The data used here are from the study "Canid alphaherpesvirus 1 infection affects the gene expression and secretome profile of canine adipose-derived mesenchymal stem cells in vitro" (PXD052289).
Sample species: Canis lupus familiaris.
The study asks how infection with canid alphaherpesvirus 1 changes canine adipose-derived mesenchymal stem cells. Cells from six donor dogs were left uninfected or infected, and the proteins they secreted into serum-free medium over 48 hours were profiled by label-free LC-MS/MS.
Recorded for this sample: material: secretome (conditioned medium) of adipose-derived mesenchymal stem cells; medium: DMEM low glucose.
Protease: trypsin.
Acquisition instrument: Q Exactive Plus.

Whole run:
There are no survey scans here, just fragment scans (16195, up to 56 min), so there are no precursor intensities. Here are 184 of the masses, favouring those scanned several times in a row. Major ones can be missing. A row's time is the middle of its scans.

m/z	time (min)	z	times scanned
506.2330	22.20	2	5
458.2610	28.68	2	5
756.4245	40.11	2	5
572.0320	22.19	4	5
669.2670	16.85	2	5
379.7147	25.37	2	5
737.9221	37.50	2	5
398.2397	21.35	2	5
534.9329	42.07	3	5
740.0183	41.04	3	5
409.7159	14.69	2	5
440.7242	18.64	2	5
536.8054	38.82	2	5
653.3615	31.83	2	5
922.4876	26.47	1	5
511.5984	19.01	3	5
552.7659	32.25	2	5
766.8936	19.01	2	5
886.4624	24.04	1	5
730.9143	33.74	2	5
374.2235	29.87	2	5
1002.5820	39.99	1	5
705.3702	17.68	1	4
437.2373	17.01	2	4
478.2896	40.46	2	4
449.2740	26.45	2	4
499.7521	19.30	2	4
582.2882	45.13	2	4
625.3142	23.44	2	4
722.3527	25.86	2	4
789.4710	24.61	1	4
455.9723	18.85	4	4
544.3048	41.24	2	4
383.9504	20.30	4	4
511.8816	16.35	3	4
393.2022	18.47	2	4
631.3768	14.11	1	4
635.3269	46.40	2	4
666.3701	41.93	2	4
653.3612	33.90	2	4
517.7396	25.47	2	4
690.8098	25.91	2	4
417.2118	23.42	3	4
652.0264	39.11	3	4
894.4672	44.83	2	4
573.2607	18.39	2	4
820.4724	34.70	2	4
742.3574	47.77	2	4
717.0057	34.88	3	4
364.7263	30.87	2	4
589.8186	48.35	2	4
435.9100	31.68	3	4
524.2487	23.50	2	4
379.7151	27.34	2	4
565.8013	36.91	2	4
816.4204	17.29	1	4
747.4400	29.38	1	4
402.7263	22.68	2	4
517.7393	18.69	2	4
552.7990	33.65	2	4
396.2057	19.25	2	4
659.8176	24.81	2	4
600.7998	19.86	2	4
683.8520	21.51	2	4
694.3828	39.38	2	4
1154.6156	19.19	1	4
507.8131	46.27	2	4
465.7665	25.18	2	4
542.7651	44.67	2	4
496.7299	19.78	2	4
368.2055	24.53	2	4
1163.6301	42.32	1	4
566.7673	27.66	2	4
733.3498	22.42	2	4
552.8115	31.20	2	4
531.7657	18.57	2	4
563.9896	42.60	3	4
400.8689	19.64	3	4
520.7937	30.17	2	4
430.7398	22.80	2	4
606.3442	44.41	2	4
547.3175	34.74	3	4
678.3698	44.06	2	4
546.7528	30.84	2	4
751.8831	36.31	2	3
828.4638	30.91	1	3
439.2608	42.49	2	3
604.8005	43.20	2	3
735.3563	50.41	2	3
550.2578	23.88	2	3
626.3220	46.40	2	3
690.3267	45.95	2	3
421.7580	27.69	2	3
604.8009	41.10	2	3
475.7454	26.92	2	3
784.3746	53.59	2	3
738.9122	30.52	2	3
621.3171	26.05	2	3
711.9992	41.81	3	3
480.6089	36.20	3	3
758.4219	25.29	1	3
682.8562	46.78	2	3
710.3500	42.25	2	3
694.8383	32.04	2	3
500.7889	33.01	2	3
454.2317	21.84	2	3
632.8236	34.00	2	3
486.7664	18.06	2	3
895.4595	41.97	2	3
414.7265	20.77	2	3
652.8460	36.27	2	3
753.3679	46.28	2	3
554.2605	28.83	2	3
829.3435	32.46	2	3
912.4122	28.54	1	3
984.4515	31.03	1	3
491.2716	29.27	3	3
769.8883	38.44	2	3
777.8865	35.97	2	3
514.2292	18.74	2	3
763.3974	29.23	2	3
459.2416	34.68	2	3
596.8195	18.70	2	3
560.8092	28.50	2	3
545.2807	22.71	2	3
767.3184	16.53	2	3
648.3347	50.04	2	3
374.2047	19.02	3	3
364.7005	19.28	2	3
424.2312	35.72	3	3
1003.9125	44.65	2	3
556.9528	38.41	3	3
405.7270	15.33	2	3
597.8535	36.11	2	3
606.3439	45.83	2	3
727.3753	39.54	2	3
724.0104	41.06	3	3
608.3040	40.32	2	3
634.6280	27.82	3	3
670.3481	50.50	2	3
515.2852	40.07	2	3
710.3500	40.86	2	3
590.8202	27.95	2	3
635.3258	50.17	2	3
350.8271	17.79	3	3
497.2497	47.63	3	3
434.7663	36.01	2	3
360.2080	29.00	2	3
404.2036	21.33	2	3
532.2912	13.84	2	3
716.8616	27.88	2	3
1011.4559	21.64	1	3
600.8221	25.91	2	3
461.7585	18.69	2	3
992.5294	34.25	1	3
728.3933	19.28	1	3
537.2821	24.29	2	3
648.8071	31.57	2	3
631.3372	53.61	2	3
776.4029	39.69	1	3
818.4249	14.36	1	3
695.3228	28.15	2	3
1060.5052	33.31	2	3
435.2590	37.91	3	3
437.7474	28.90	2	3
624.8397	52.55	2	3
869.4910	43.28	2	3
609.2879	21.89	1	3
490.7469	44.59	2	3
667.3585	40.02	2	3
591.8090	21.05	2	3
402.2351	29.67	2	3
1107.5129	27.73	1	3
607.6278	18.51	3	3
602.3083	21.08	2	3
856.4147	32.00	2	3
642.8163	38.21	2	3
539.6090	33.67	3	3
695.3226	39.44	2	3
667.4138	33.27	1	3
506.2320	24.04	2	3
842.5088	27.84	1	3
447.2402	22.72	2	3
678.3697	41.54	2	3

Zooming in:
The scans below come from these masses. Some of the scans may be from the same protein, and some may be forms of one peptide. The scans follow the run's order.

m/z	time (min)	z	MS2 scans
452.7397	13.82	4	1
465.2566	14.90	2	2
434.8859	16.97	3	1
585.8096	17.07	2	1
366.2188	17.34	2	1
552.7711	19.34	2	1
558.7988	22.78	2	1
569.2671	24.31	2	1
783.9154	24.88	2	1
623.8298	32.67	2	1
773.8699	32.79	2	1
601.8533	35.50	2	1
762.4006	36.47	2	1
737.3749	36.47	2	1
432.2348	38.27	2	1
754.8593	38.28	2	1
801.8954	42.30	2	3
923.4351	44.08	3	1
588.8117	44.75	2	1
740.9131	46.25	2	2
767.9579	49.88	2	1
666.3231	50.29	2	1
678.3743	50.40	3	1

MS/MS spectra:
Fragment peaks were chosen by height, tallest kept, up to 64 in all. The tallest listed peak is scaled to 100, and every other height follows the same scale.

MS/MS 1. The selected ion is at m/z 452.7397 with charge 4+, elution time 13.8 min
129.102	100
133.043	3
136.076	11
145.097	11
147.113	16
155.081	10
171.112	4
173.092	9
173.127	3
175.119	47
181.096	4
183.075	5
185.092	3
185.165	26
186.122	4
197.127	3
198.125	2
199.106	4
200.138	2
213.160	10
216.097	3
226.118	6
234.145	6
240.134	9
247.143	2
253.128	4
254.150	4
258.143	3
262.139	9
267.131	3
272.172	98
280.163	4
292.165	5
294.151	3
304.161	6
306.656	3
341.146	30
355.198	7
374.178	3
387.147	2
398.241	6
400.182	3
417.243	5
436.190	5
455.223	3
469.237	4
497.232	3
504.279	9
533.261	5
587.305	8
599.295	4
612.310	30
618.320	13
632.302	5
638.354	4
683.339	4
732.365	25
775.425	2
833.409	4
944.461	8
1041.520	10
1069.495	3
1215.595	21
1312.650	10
Peak labels: 129.102 [y1-H2O] | 147.113 [y1] | 200.138 [b2] | 262.139 [y2] | 267.131 [y5(2+)] | 280.163 [b3-NH3] | 398.241 [b4] | 533.261 [y5] | 599.295 [y12-H2O(2+)] | 1215.595 [y12] | 1312.650 [y13]
Top hit: AKPTPPPSRPSGTPSSDK isolated at M+1
Chance of being right: 90%
Runners-up: none
From: Microtubule-associated protein (MAP4, A0A8C0P3H4)

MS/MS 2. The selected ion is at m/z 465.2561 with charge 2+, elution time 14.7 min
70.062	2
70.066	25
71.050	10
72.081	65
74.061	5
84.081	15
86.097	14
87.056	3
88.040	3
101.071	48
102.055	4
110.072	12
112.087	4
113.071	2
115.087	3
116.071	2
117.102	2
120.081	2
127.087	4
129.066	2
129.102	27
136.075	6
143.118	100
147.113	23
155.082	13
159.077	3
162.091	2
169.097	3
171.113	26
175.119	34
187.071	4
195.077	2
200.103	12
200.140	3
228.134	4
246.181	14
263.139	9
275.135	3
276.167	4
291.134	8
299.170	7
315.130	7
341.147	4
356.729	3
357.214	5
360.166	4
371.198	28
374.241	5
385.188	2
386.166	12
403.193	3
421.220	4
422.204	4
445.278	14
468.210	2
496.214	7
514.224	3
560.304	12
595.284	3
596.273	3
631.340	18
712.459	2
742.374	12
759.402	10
Peak labels: 72.081 [V immonium] | 84.081 [K-NH3 immonium] | 88.040 [D immonium] | 101.071 [Q immonium] | 129.102 [y1-H2O] | 143.118 [a2] | 147.113 [y1] | 159.077 [internal AD-CO] | 171.113 [b2] | 187.071 [internal AD] | 200.103 [internal QA] | 200.140 [internal VQ-CO] | 228.134 [internal VQ] | 246.181 [y2] | 299.170 [b3] | 315.130 [internal QAD] | 357.214 [y3-NH3] | 371.198 [y7-H2O(2+)] | 374.241 [y3] | 386.166 [internal QADA] | 421.220 [y8-NH3(2+)] | 445.278 [y4] | 468.210 [b5-NH3] | 560.304 [y5] | 631.340 [y6] | 742.374 [y7-NH3] | 759.402 [y7]
Top hit: AVQADAQVK
Chance of being right: 99%
Runners-up: none
From: Programmed cell death 6-interacting protein (PDCD6IP, A0A8C0PIN7)

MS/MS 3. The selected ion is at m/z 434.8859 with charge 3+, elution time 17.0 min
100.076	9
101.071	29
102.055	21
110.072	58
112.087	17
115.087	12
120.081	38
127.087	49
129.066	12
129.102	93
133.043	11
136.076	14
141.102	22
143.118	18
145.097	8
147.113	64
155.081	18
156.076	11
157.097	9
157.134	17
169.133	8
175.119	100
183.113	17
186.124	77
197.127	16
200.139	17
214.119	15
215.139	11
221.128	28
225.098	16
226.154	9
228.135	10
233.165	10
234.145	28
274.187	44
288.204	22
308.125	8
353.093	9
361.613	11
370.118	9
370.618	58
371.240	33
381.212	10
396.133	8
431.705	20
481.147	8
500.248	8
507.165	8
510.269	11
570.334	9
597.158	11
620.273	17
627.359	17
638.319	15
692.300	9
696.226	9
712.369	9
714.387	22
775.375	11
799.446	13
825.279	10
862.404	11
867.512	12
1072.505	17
Peak labels: 101.071 [Q immonium] | 102.055 [E immonium] | 110.072 [H immonium] | 120.081 [F immonium] | 129.102 [y1-H2O] | 147.113 [y1] | 186.124 [a2] | 214.119 [b2] | 234.145 [y2] | 381.212 [y3] | 431.705 [y7(2+)] | 510.269 [b5-H2O] | 638.319 [y5] | 775.375 [y6] | 862.404 [y7] | 1072.505 [y9-NH3]
Top hit: NVQVSHQEFSK
Chance of being right: 99%
Runners-up: none
From: Programmed cell death 6-interacting protein (PDCD6IP, A0A8C0PIN7)

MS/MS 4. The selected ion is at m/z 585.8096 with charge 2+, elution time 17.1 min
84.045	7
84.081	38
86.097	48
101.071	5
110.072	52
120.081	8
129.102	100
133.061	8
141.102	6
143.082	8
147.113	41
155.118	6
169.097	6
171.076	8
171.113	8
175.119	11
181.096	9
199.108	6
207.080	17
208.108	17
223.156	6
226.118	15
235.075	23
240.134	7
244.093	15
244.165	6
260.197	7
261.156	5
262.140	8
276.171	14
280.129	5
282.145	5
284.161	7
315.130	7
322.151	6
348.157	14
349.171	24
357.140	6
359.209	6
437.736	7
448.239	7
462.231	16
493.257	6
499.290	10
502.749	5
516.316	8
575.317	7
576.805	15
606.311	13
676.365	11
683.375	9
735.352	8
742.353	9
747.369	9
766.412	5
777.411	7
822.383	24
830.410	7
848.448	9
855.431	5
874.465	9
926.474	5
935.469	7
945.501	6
Peak labels: 84.045 [Q-NH3 immonium] | 84.081 [K-NH3 immonium] | 86.097 [L/I immonium] | 101.071 [a1] | 129.102 [y1-H2O] | 147.113 [y1] | 208.108 [b2-H2O] | 226.118 [b2] | 261.156 [y2] | 280.129 [b3-NH3] | 437.736 [y9(2+)] | 462.231 [y5] | 575.317 [y6] | 576.805 [precursor-H2O(2+)] | 676.365 [y7] | 766.412 [b8] | 777.411 [y8] | 874.465 [y9] | 945.501 [y10]
Top hit: QPAPTTLGGSNK
Chance of being right: 99%
Runners-up: none
From: Microtubule-associated protein (MAP4, A0A8C0P3H4)
Further peaks fit a co-eluting peptide: M[Oxidation]SISEGTVSDK (2+), giving 235.075 [b2] | 262.140 [y2] | 348.157 [b3] | 349.171 [y3] | 448.239 [y4] | 606.311 [y6] | 735.352 [y7] | 822.383 [y8] | 935.469 [y9]

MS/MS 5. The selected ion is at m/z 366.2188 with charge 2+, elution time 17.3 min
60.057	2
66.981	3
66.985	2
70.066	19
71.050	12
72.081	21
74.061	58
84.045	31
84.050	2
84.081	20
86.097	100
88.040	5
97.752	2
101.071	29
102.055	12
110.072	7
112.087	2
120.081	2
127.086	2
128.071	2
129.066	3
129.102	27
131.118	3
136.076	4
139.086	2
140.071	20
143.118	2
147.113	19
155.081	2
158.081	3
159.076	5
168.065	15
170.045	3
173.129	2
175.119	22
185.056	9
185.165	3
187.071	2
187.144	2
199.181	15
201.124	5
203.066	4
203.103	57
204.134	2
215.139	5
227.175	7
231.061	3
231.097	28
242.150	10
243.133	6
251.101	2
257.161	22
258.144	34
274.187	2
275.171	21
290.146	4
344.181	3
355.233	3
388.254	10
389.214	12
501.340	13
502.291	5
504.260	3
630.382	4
Peak labels: 74.061 [a1] | 84.045 [E-H2O immonium] | 84.081 [K-NH3 immonium] | 86.097 [L/I immonium] | 102.055 [E immonium] | 129.102 [y1-H2O] | 147.113 [y1] | 203.103 [a2] | 204.134 [y2] | 231.097 [b2] | 242.150 [internal ALG] | 344.181 [b3] | 355.233 [internal LALG] | 388.254 [y4] | 501.340 [y5] | 630.382 [y6]
Top hit: TELALGK
Chance of being right: 60%
Runners-up: none
From: Microtubule-associated protein (MAP4, A0A8C0P3H4), if the peptide is right

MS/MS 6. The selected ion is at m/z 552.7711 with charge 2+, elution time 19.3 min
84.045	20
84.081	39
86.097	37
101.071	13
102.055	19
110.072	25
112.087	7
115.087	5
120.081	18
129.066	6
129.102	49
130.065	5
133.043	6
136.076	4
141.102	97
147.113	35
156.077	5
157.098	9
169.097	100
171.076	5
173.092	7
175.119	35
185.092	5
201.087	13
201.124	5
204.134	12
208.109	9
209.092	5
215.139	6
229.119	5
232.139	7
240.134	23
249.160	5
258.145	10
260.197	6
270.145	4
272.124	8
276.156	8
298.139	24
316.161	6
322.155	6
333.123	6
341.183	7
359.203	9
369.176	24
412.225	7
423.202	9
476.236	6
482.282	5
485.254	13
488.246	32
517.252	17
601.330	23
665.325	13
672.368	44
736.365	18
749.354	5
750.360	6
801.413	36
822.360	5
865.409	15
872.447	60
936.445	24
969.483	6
Peak labels: 84.045 [E-H2O immonium] | 86.097 [L/I immonium] | 102.055 [E immonium] | 112.087 [R-NH3 immonium] | 141.102 [a2] | 169.097 [b2] | 175.119 [y1] | 240.134 [b3] | 272.124 [internal AEA] | 298.139 [internal PAE] | 322.155 [y2] | 341.183 [a4] | 359.203 [y3-CH4SO] | 369.176 [b4] | 423.202 [y3] | 485.254 [y9-CH4SO(2+)] | 488.246 [y4-CH4SO] | 517.252 [y9(2+)] | 601.330 [y5-CH4SO] | 665.325 [y5] | 672.368 [y6-CH4SO] | 736.365 [y6] | 801.413 [y7-CH4SO] | 865.409 [y7] | 872.447 [y8-CH4SO] | 936.445 [y8]
Top hit: APAEALETM[Oxidation]R
Chance of being right: 99%
Runners-up: none
From: Microtubule-associated protein (MAP4, A0A8C0P3H4)

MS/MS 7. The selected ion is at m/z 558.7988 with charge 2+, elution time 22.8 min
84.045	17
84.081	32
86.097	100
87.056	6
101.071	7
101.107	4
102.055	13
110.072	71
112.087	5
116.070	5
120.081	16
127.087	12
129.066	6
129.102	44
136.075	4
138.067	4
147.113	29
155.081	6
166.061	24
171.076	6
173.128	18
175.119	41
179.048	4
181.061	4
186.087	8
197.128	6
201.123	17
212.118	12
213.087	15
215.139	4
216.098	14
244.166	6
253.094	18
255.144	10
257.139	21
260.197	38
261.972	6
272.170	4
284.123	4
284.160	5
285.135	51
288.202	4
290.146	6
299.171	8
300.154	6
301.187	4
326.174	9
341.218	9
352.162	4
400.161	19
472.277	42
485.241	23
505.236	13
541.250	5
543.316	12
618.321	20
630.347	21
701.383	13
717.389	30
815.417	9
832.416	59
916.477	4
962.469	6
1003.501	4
Peak labels: 84.081 [K-NH3 immonium] | 86.097 [L/I immonium] | 87.056 [N immonium] | 101.107 [K immonium] | 129.102 [y1-H2O] | 147.113 [y1] | 173.128 [a2] | 201.123 [b2] | 260.197 [y2] | 284.123 [internal APD] | 284.160 [b3-H2O] | 472.277 [y4] | 543.316 [y5] | 630.347 [y6] | 701.383 [y7] | 916.477 [y9] | 1003.501 [y10]
Top hit: LSTNASAPDLK
Chance of being right: 99%
Runners-up: none
From: Microtubule-associated protein (MAP4, A0A8C0P3H4)

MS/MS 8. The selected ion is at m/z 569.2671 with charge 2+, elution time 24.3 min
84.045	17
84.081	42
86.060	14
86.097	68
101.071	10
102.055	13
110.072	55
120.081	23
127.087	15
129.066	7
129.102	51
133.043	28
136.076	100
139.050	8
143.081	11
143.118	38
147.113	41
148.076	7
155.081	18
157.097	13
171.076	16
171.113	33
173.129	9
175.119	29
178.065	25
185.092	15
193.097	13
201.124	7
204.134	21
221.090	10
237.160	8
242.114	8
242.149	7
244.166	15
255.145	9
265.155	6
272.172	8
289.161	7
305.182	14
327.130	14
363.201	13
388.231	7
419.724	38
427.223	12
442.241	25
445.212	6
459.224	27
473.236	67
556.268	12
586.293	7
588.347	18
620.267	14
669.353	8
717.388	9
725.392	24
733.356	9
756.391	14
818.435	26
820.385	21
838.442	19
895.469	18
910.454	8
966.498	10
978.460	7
Peak labels: 84.081 [K-NH3 immonium] | 86.097 [L/I immonium] | 129.102 [y1-H2O] | 136.076 [Y immonium] | 147.113 [y1] | 193.097 [a2] | 221.090 [b2] | 242.114 [internal GPS] | 327.130 [internal PGGD] | 427.223 [y9-CH4SO(2+)] | 445.212 [internal PSLM[Oxidation]] | 459.224 [y9(2+)] | 473.236 [y5] | 620.267 [y6] | 669.353 [y7-CH4SO] | 733.356 [y7] | 756.391 [y8-CH4SO] | 820.385 [y8]
Top hit: YGPSLM[Oxidation]PGGDK
Chance of being right: 99%
Runners-up: none
From: 6-phosphogluconate dehydrogenase, decarboxylating (PGD, A0A8C0P5E9)
Further peaks fit a co-eluting peptide: C[Carbamidomethyl]C[Carbamidomethyl]TESLVNR (2+), giving 175.119 [y1] | 289.161 [y2] | 388.231 [y3] | 588.347 [y5] | 717.388 [y6] | 818.435 [y7]

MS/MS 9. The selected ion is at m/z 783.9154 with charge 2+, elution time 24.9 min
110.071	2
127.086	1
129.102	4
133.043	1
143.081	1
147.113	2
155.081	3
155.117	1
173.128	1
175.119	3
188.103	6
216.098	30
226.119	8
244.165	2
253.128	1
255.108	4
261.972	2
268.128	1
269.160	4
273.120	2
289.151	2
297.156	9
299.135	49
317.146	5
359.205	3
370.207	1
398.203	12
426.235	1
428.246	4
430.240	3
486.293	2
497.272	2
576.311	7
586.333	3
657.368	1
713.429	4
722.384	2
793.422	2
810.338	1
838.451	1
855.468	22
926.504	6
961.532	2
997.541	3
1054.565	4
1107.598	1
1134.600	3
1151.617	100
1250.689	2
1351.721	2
Peak labels: 127.086 [internal PG-CO] | 143.081 [internal AA] | 155.081 [internal PG] | 175.119 [y1] | 188.103 [a2] | 216.098 [b2] | 226.119 [internal PGA] | 289.151 [a3] | 297.156 [internal PGAA] | 299.135 [b3-H2O] | 317.146 [b3] | 359.205 [y3] | 398.203 [b4-H2O] | 426.235 [internal PTAGV] | 430.240 [y4] | 497.272 [internal PTAGVA] | 576.311 [y13(2+)] | 586.333 [y6] | 657.368 [y7] | 855.468 [y9] | 926.504 [y10] | 997.541 [y11] | 1054.565 [y12] | 1134.600 [y13-NH3] | 1151.617 [y13] | 1250.689 [y14] | 1351.721 [y15]
Top hit: NTTVPGAAPTAGVAPSR
Chance of being right: 99%
Runners-up: none
From: Microtubule-associated protein (MAP4, A0A8C0P3H4)

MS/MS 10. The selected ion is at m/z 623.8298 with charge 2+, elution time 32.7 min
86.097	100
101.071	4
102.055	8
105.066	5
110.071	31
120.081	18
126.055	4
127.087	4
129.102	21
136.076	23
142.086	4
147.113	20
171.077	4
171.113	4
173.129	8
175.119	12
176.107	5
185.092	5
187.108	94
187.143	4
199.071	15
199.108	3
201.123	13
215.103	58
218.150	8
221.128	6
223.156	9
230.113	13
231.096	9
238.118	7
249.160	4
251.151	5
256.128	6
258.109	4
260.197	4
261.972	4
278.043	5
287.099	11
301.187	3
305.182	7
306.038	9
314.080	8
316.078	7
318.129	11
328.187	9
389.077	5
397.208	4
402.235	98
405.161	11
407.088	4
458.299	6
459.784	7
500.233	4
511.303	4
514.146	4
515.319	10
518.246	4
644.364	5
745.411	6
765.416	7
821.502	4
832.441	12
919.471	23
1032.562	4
Peak labels: 86.097 [L/I immonium] | 102.055 [E immonium] | 129.102 [y1-H2O] | 147.113 [y1] | 185.092 [internal PS] | 187.108 [a2] | 201.123 [y2-NH3] | 215.103 [b2] | 218.150 [y2] | 231.096 [internal TE] | 238.118 [internal PSA-H2O] | 256.128 [internal PSA] | 305.182 [y3] | 318.129 [internal STE] | 328.187 [b3] | 397.208 [b4-H2O] | 402.235 [y4] | 405.161 [internal SSTE] | 515.319 [y5] | 644.364 [y6] | 745.411 [y7] | 832.441 [y8] | 919.471 [y9] | 1032.562 [y10]
Top hit: DVISSTEIPSAK
Chance of being right: 99%
Runners-up: none
From: Microtubule-associated protein (MAP4, A0A8C0P3H4)

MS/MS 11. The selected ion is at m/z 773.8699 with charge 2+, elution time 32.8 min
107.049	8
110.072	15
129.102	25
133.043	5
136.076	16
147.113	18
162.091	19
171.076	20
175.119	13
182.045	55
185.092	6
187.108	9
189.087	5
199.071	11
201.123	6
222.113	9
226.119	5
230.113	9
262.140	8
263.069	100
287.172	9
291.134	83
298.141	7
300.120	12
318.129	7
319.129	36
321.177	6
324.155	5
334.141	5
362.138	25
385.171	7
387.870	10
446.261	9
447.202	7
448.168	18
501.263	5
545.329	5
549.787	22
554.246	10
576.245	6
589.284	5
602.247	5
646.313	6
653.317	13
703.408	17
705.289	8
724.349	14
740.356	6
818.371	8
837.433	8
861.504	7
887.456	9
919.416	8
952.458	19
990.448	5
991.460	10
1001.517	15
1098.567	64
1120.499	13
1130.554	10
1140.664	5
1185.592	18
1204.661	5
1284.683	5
Peak labels: 129.102 [y1-H2O] | 147.113 [y1] | 199.071 [b2-CH4SO] | 262.140 [y2] | 263.069 [b2] | 298.141 [b3-CH4SO] | 324.155 [internal PPE] | 334.141 [a3] | 362.138 [b3] | 385.171 [b4-CH4SO] | 446.261 [y4] | 501.263 [y9(2+)] | 545.329 [y5] | 549.787 [y10(2+)] | 554.246 [internal PPETE] | 653.317 [internal PPETEV] | 1001.517 [y9] | 1098.567 [y10] | 1185.592 [y11]
Top hit: DM[Oxidation]VSPPETEVALDK
Chance of being right: 99%
Runners-up: none
From: Microtubule-associated protein (MAP4, A0A8C0P3H4)

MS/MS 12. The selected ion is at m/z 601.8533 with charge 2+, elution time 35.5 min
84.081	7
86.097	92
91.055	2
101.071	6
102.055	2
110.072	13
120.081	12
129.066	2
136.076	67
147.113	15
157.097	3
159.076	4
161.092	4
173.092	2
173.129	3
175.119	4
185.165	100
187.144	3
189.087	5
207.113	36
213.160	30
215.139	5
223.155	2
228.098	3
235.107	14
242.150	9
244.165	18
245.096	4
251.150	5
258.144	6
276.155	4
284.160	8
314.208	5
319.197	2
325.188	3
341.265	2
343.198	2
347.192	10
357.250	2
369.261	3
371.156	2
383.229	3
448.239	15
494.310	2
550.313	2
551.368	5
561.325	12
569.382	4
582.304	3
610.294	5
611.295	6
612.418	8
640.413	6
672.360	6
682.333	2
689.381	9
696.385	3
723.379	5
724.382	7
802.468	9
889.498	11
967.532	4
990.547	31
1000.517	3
Peak labels: 84.081 [K-NH3 immonium] | 86.097 [L/I immonium] | 101.071 [Q immonium] | 102.055 [E immonium] | 147.113 [y1] | 161.092 [internal TS-CO] | 173.092 [internal TA] | 185.165 [a2] | 187.144 [internal IT-CO] | 189.087 [internal TS] | 213.160 [b2] | 215.139 [internal IT] | 242.150 [internal LQ] | 258.144 [y2-H2O] | 276.155 [y2] | 314.208 [b3] | 325.188 [internal QLT-H2O] | 343.198 [internal QLT] | 347.192 [y3] | 383.229 [b4-H2O] | 448.239 [y4] | 561.325 [y5] | 672.360 [y6-NH3] | 689.381 [y6] | 802.468 [y7] | 889.498 [y8] | 990.547 [y9]
Top hit: VITSLQLTAEK
Chance of being right: 99%
Runners-up: none
From: Peroxiredoxin-6 (PRDX6, A0A8C0SEH4)

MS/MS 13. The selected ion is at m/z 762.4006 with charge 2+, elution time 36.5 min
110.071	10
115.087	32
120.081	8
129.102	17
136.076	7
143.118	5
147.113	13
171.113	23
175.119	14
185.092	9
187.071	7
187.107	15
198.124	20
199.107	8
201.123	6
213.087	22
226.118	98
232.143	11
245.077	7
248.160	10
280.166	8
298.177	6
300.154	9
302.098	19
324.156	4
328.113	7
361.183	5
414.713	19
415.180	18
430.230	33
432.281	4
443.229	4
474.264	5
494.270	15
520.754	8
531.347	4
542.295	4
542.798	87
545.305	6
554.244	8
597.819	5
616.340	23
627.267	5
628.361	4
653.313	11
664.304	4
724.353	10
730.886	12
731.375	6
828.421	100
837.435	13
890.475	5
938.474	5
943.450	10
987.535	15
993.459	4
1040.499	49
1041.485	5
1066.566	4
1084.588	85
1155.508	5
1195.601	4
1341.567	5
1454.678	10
Peak labels: 129.102 [y1-H2O] | 147.113 [y1] | 187.107 [a2] | 248.160 [y2] | 300.154 [internal EVA] | 324.156 [internal PPE] | 432.281 [y4] | 494.270 [y9(2+)] | 531.347 [y5] | 542.798 [y10(2+)] | 554.244 [internal PPETE] | 597.819 [y11-H2O(2+)] | 653.313 [internal PPETEV] | 890.475 [y8] | 987.535 [y9] | 993.459 [b9] | 1084.588 [y10]
Top hit: DVPQPPETEVALTK
Chance of being right: 99%
Runners-up: none
From: Microtubule-associated protein (MAP4, A0A8C0P3H4)

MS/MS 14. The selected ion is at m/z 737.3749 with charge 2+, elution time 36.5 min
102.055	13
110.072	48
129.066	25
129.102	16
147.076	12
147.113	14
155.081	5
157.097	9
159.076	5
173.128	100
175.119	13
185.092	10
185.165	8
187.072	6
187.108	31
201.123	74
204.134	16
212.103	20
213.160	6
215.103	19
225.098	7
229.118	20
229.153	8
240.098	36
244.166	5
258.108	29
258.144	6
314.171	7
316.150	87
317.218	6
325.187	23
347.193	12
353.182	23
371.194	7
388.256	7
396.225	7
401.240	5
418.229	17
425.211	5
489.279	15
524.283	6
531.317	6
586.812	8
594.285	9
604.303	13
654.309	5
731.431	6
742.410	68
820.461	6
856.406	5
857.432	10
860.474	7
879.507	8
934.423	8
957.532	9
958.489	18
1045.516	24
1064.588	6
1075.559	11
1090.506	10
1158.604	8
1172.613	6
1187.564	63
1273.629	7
Peak labels: 102.055 [E immonium] | 129.102 [y1-H2O] | 147.113 [y1] | 187.108 [a2] | 204.134 [y2] | 215.103 [b2] | 317.218 [y3] | 388.256 [y4] | 586.812 [y11(2+)] | 731.431 [y7] | 860.474 [y8] | 1075.559 [y10] | 1172.613 [y11]
Top hit: DVSPSQETELALGK
Chance of being right: 90%
Runners-up: none
From: Microtubule-associated protein (MAP4, A0A8C0P3H4)

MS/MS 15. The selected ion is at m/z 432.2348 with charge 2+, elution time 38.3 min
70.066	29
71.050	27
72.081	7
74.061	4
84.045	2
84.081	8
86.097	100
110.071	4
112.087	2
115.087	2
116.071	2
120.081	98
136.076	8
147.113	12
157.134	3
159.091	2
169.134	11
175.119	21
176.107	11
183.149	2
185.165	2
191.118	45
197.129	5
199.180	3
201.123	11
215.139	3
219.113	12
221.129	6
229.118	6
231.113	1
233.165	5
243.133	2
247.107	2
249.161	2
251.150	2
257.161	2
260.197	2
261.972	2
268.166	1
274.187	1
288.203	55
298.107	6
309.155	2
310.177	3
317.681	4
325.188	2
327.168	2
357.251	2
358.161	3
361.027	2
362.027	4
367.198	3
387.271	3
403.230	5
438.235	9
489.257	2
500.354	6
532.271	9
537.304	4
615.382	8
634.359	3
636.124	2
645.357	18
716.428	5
Peak labels: 84.045 [E-H2O immonium] | 86.097 [L/I immonium] | 112.087 [R-NH3 immonium] | 120.081 [F immonium] | 175.119 [y1] | 191.118 [a2] | 201.123 [internal DI-CO] | 215.139 [internal LE-CO] | 219.113 [b2] | 229.118 [internal DI] | 243.133 [internal LE] | 288.203 [y2] | 358.161 [internal LED] | 403.230 [y3] | 532.271 [y4] | 645.357 [y5]
Top hit: AFLEDIR
Chance of being right: 98%
Runners-up: none
From: 6-phosphogluconate dehydrogenase, decarboxylating (PGD, A0A8C0P5E9)

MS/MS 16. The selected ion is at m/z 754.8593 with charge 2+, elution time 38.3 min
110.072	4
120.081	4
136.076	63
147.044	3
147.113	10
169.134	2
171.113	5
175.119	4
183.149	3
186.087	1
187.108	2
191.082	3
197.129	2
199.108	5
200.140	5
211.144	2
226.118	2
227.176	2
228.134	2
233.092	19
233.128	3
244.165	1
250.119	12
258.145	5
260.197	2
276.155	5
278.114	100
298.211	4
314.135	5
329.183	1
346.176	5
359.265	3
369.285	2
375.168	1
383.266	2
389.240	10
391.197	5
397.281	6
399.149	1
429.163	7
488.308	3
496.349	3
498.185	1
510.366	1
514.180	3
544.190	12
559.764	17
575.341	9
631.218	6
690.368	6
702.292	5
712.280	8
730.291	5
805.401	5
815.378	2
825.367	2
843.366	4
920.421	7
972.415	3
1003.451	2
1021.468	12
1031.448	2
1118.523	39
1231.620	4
Peak labels: 136.076 [Y immonium] | 147.113 [y1] | 171.113 [internal PT-CO] | 183.149 [internal LP-CO] | 187.108 [internal SV] | 199.108 [internal PT] | 200.140 [internal NL-CO] | 211.144 [internal LP] | 228.134 [internal NL] | 250.119 [a2] | 258.145 [y2-H2O] | 276.155 [y2] | 278.114 [b2] | 314.135 [internal PTD] | 389.240 [y3] | 391.197 [b3] | 429.163 [internal PTDD] | 488.308 [y4] | 544.190 [internal PTDDD] | 559.764 [y10(2+)] | 575.341 [y5] | 631.218 [internal PTDDDS] | 690.368 [y6] | 805.401 [y7] | 920.421 [y8] | 1003.451 [y9-H2O] | 1021.468 [y9] | 1118.523 [y10]
Top hit: YNLPTDDDSVLEK
Chance of being right: 99%
Runners-up: none
From: Microtubule-associated protein (MAP4, A0A8C0P3H4)

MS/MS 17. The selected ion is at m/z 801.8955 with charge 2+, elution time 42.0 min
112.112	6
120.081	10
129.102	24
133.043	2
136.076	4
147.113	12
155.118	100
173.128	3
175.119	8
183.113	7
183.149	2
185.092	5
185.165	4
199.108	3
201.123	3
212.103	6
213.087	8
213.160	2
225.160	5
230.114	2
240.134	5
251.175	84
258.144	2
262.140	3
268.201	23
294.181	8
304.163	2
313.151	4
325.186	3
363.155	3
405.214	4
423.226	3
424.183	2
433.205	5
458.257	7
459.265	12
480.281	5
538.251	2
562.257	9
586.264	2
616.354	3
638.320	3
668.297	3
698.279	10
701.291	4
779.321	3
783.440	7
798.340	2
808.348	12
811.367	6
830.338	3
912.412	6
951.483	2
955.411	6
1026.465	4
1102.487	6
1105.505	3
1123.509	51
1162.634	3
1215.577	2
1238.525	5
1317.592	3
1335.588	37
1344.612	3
Peak labels: no assignments
Top hit: none found

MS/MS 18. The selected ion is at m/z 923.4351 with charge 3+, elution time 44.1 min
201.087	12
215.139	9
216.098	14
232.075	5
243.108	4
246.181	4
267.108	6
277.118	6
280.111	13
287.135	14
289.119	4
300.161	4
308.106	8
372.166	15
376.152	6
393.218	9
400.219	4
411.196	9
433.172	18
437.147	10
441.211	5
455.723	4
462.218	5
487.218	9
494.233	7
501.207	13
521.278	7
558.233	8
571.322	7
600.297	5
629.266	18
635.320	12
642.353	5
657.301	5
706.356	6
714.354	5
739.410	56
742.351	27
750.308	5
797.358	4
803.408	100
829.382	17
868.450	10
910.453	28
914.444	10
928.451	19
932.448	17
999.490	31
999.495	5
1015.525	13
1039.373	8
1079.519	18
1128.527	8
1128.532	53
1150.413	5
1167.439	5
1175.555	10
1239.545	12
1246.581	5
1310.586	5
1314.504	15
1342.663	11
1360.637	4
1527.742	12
Peak labels: no assignments
Top hit: no peptide assigned

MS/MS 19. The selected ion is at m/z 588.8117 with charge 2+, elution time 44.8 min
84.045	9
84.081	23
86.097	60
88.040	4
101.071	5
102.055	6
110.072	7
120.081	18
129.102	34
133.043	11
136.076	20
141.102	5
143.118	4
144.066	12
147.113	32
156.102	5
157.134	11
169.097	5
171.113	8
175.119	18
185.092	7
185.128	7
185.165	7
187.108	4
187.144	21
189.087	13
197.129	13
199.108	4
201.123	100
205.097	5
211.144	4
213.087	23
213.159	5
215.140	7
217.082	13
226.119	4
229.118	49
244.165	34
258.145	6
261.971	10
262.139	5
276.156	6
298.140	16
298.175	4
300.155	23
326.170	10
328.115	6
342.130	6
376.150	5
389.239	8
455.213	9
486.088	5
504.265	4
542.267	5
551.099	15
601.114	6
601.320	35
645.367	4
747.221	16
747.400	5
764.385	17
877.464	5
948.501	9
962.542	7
Peak labels: 84.045 [E-H2O immonium] | 84.081 [K-NH3 immonium] | 86.097 [L/I immonium] | 88.040 [a1] | 102.055 [E immonium] | 129.102 [y1-H2O] | 136.076 [Y immonium] | 147.113 [y1] | 157.134 [internal IA-CO] | 185.092 [internal PD-CO] | 185.128 [internal IA] | 201.123 [a2] | 213.087 [internal PD] | 229.118 [b2] | 258.145 [y2-H2O] | 276.156 [y2] | 300.155 [b3] | 326.170 [internal PDI] | 376.150 [internal YPD] | 389.239 [y3] | 455.213 [internal PDIE] | 504.265 [y4] | 601.320 [y5] | 764.385 [y6] | 877.464 [y7] | 948.501 [y8]
Top hit: DIALYPDIEK
Chance of being right: 99%
Runners-up: none
From: Microtubule-associated protein (MAP4, A0A8C0P3H4)

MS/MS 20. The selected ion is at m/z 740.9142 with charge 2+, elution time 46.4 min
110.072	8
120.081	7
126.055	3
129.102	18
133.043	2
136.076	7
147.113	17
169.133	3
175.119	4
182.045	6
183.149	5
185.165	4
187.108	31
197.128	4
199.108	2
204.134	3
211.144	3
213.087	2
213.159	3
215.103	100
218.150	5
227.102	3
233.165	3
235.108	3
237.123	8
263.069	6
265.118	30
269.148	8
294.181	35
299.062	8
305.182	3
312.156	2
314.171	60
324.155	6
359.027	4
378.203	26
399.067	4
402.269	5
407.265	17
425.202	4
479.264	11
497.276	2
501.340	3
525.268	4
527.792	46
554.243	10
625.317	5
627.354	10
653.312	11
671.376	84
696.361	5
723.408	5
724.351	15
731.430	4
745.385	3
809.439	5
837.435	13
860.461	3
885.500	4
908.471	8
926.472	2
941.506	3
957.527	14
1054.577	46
Peak labels: 129.102 [y1-H2O] | 147.113 [y1] | 183.149 [internal LP-CO] | 185.165 [internal VL-CO] | 187.108 [a2] | 199.108 [internal PE-CO] | 211.144 [internal LP] | 213.159 [internal VL] | 215.103 [b2] | 218.150 [y2] | 227.102 [internal PE] | 314.171 [b3] | 324.155 [internal PPE] | 402.269 [y4] | 407.265 [internal VLPP] | 425.202 [internal PPET] | 479.264 [y9(2+)] | 501.340 [y5] | 527.792 [y10(2+)] | 554.243 [internal PPETE] | 653.312 [internal PPETEV] | 731.430 [y7] | 957.527 [y9] | 1054.577 [y10]
Top hit: DVVLPPETEVALAK
Chance of being right: 99%
Runners-up: none
From: Microtubule-associated protein (MAP4, A0A8C0P3H4)

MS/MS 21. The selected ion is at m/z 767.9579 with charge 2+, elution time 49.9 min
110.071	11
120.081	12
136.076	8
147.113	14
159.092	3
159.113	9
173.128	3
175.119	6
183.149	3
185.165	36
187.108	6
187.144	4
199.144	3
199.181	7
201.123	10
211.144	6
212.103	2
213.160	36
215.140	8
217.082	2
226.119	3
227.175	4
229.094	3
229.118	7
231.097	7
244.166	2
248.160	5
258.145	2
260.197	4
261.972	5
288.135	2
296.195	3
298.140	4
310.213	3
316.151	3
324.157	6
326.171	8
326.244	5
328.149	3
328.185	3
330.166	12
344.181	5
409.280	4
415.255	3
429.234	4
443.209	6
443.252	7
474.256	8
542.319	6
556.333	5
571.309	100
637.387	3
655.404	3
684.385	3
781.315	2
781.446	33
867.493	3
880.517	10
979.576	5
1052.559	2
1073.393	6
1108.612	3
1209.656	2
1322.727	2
Peak labels: 147.113 [y1] | 183.149 [internal PL-CO] | 185.165 [a2] | 187.144 [internal LT-CO] | 199.144 [internal VV] | 199.181 [internal IL-CO] | 201.123 [internal EV-CO] | 211.144 [internal PL] | 213.160 [b2] | 215.140 [internal LT] | 227.175 [internal IL] | 229.118 [internal EV] | 231.097 [internal TE] | 248.160 [y2] | 296.195 [internal VVP] | 310.213 [internal VPL] | 324.157 [internal PPE] | 326.171 [internal LTE-H2O] | 326.244 [b3] | 328.149 [internal PET] | 328.185 [internal EVV] | 330.166 [internal TEV] | 344.181 [internal LTE] | 409.280 [b4-H2O] | 429.234 [internal TEVV] | 443.252 [internal LTEV] | 474.256 [y4] | 556.333 [b5] | 571.309 [y5] | 637.387 [b6-H2O] | 655.404 [b6] | 684.385 [y6] | 781.446 [y7] | 880.517 [y8] | 979.576 [y9] | 1108.612 [y10]
Top hit: VILTEVVPLPPETK
Chance of being right: 99%
Runners-up: none
From: Microtubule-associated protein (MAP4, A0A8C0P3H4)

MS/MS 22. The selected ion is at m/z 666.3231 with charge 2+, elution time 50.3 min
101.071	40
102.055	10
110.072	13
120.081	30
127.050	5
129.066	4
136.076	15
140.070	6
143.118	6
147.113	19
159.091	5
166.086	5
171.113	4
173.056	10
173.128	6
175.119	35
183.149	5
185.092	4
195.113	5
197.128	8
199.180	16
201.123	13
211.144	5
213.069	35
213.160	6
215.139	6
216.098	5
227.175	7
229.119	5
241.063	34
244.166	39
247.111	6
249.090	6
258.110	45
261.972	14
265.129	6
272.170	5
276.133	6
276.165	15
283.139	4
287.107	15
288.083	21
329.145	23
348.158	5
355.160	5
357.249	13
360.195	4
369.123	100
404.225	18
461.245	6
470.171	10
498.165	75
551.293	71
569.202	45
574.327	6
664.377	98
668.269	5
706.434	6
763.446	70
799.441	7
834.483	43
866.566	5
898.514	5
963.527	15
Peak labels: no assignments
Top hit: no confident match

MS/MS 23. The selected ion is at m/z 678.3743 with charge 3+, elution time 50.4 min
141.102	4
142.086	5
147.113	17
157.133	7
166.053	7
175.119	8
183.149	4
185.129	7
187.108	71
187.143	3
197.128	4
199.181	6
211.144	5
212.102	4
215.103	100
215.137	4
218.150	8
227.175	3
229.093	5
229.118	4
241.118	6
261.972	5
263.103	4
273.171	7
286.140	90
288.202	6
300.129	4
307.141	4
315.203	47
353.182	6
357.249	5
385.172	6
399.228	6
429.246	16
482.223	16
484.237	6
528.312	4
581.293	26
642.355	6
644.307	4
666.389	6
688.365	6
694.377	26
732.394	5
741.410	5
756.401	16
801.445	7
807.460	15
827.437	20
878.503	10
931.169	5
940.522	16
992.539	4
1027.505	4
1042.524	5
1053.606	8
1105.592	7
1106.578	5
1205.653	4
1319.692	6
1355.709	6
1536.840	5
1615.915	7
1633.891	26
Peak labels: 147.113 [y1] | 157.133 [internal AL-CO] | 183.149 [internal LP-CO] | 185.129 [internal AL] | 187.108 [a2] | 199.181 [internal IL-CO] | 211.144 [internal LP] | 212.102 [internal NP] | 215.103 [b2] | 218.150 [y2] | 227.175 [internal IL] | 229.093 [internal NN] | 229.118 [internal EV] | 286.140 [b3] | 300.129 [internal ANN] | 315.203 [y3] | 353.182 [internal PPGT] | 385.172 [internal PGTE] | 399.228 [b4] | 429.246 [y4] | 482.223 [internal PPGTE] | 484.237 [internal PGTEV] | 528.312 [y5] | 581.293 [internal PPGTEV] | 642.355 [y6] | 756.401 [y7] | 827.437 [y8] | 940.522 [y9] | 1053.606 [y10] | 1536.840 [y15] | 1633.891 [y16]
Top hit: DVALPPGTEVILANNVNPAK isolated at M+1
Chance of being right: 99%
Runners-up: none
From: Microtubule-associated protein (MAP4, A0A8C0P3H4)

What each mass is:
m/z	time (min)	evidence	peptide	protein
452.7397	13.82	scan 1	AKPTPPPSRPSGTPSSDK isolated at M+1	MAP4
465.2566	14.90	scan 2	AVQADAQVK	PDCD6IP
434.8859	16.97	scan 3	NVQVSHQEFSK	PDCD6IP
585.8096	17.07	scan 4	QPAPTTLGGSNK	MAP4
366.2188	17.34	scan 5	TELALGK (uncertain)	MAP4, if the peptide is right
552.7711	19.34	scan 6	APAEALETM[Oxidation]R	MAP4
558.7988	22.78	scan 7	LSTNASAPDLK	MAP4
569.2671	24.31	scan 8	YGPSLM[Oxidation]PGGDK	PGD
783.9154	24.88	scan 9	NTTVPGAAPTAGVAPSR	MAP4
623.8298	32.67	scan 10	DVISSTEIPSAK	MAP4
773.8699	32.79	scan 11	DM[Oxidation]VSPPETEVALDK	MAP4
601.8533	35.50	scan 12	VITSLQLTAEK	PRDX6
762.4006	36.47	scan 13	DVPQPPETEVALTK	MAP4
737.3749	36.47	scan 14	DVSPSQETELALGK	MAP4
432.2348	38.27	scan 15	AFLEDIR	PGD
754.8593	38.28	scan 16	YNLPTDDDSVLEK	MAP4
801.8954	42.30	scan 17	no label	-
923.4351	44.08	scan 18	no label	-
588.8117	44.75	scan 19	DIALYPDIEK	MAP4
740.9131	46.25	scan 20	DVVLPPETEVALAK	MAP4
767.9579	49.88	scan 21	VILTEVVPLPPETK	MAP4
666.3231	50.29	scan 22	no label	-
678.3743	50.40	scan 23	DVALPPGTEVILANNVNPAK isolated at M+1	MAP4

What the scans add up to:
- Scans 1, 4, 6, 7, 9, 10, 11, 13, 14, 16, 19, 20, 21 and 23: 14 peptides of Microtubule-associated protein (MAP4, A0A8C0P3H4). These scans cover residues 352-361, 451-464, 515-526, 550-563, 569-578, 597-624, 639-672, 733-745, 1938-1949, 2084-2118 and 2135-2145 of its 2363 residues. Scan 5 may belong here too.
- Scans 2 and 3: 2 peptides of Programmed cell death 6-interacting protein (PDCD6IP, A0A8C0PIN7). These scans cover residues 502-510 and 628-638 of its 913 residues.
- Scans 8 and 15: 2 peptides of 6-phosphogluconate dehydrogenase, decarboxylating (PGD, A0A8C0P5E9). These scans cover residues 137-147 and 318-324 of its 483 residues.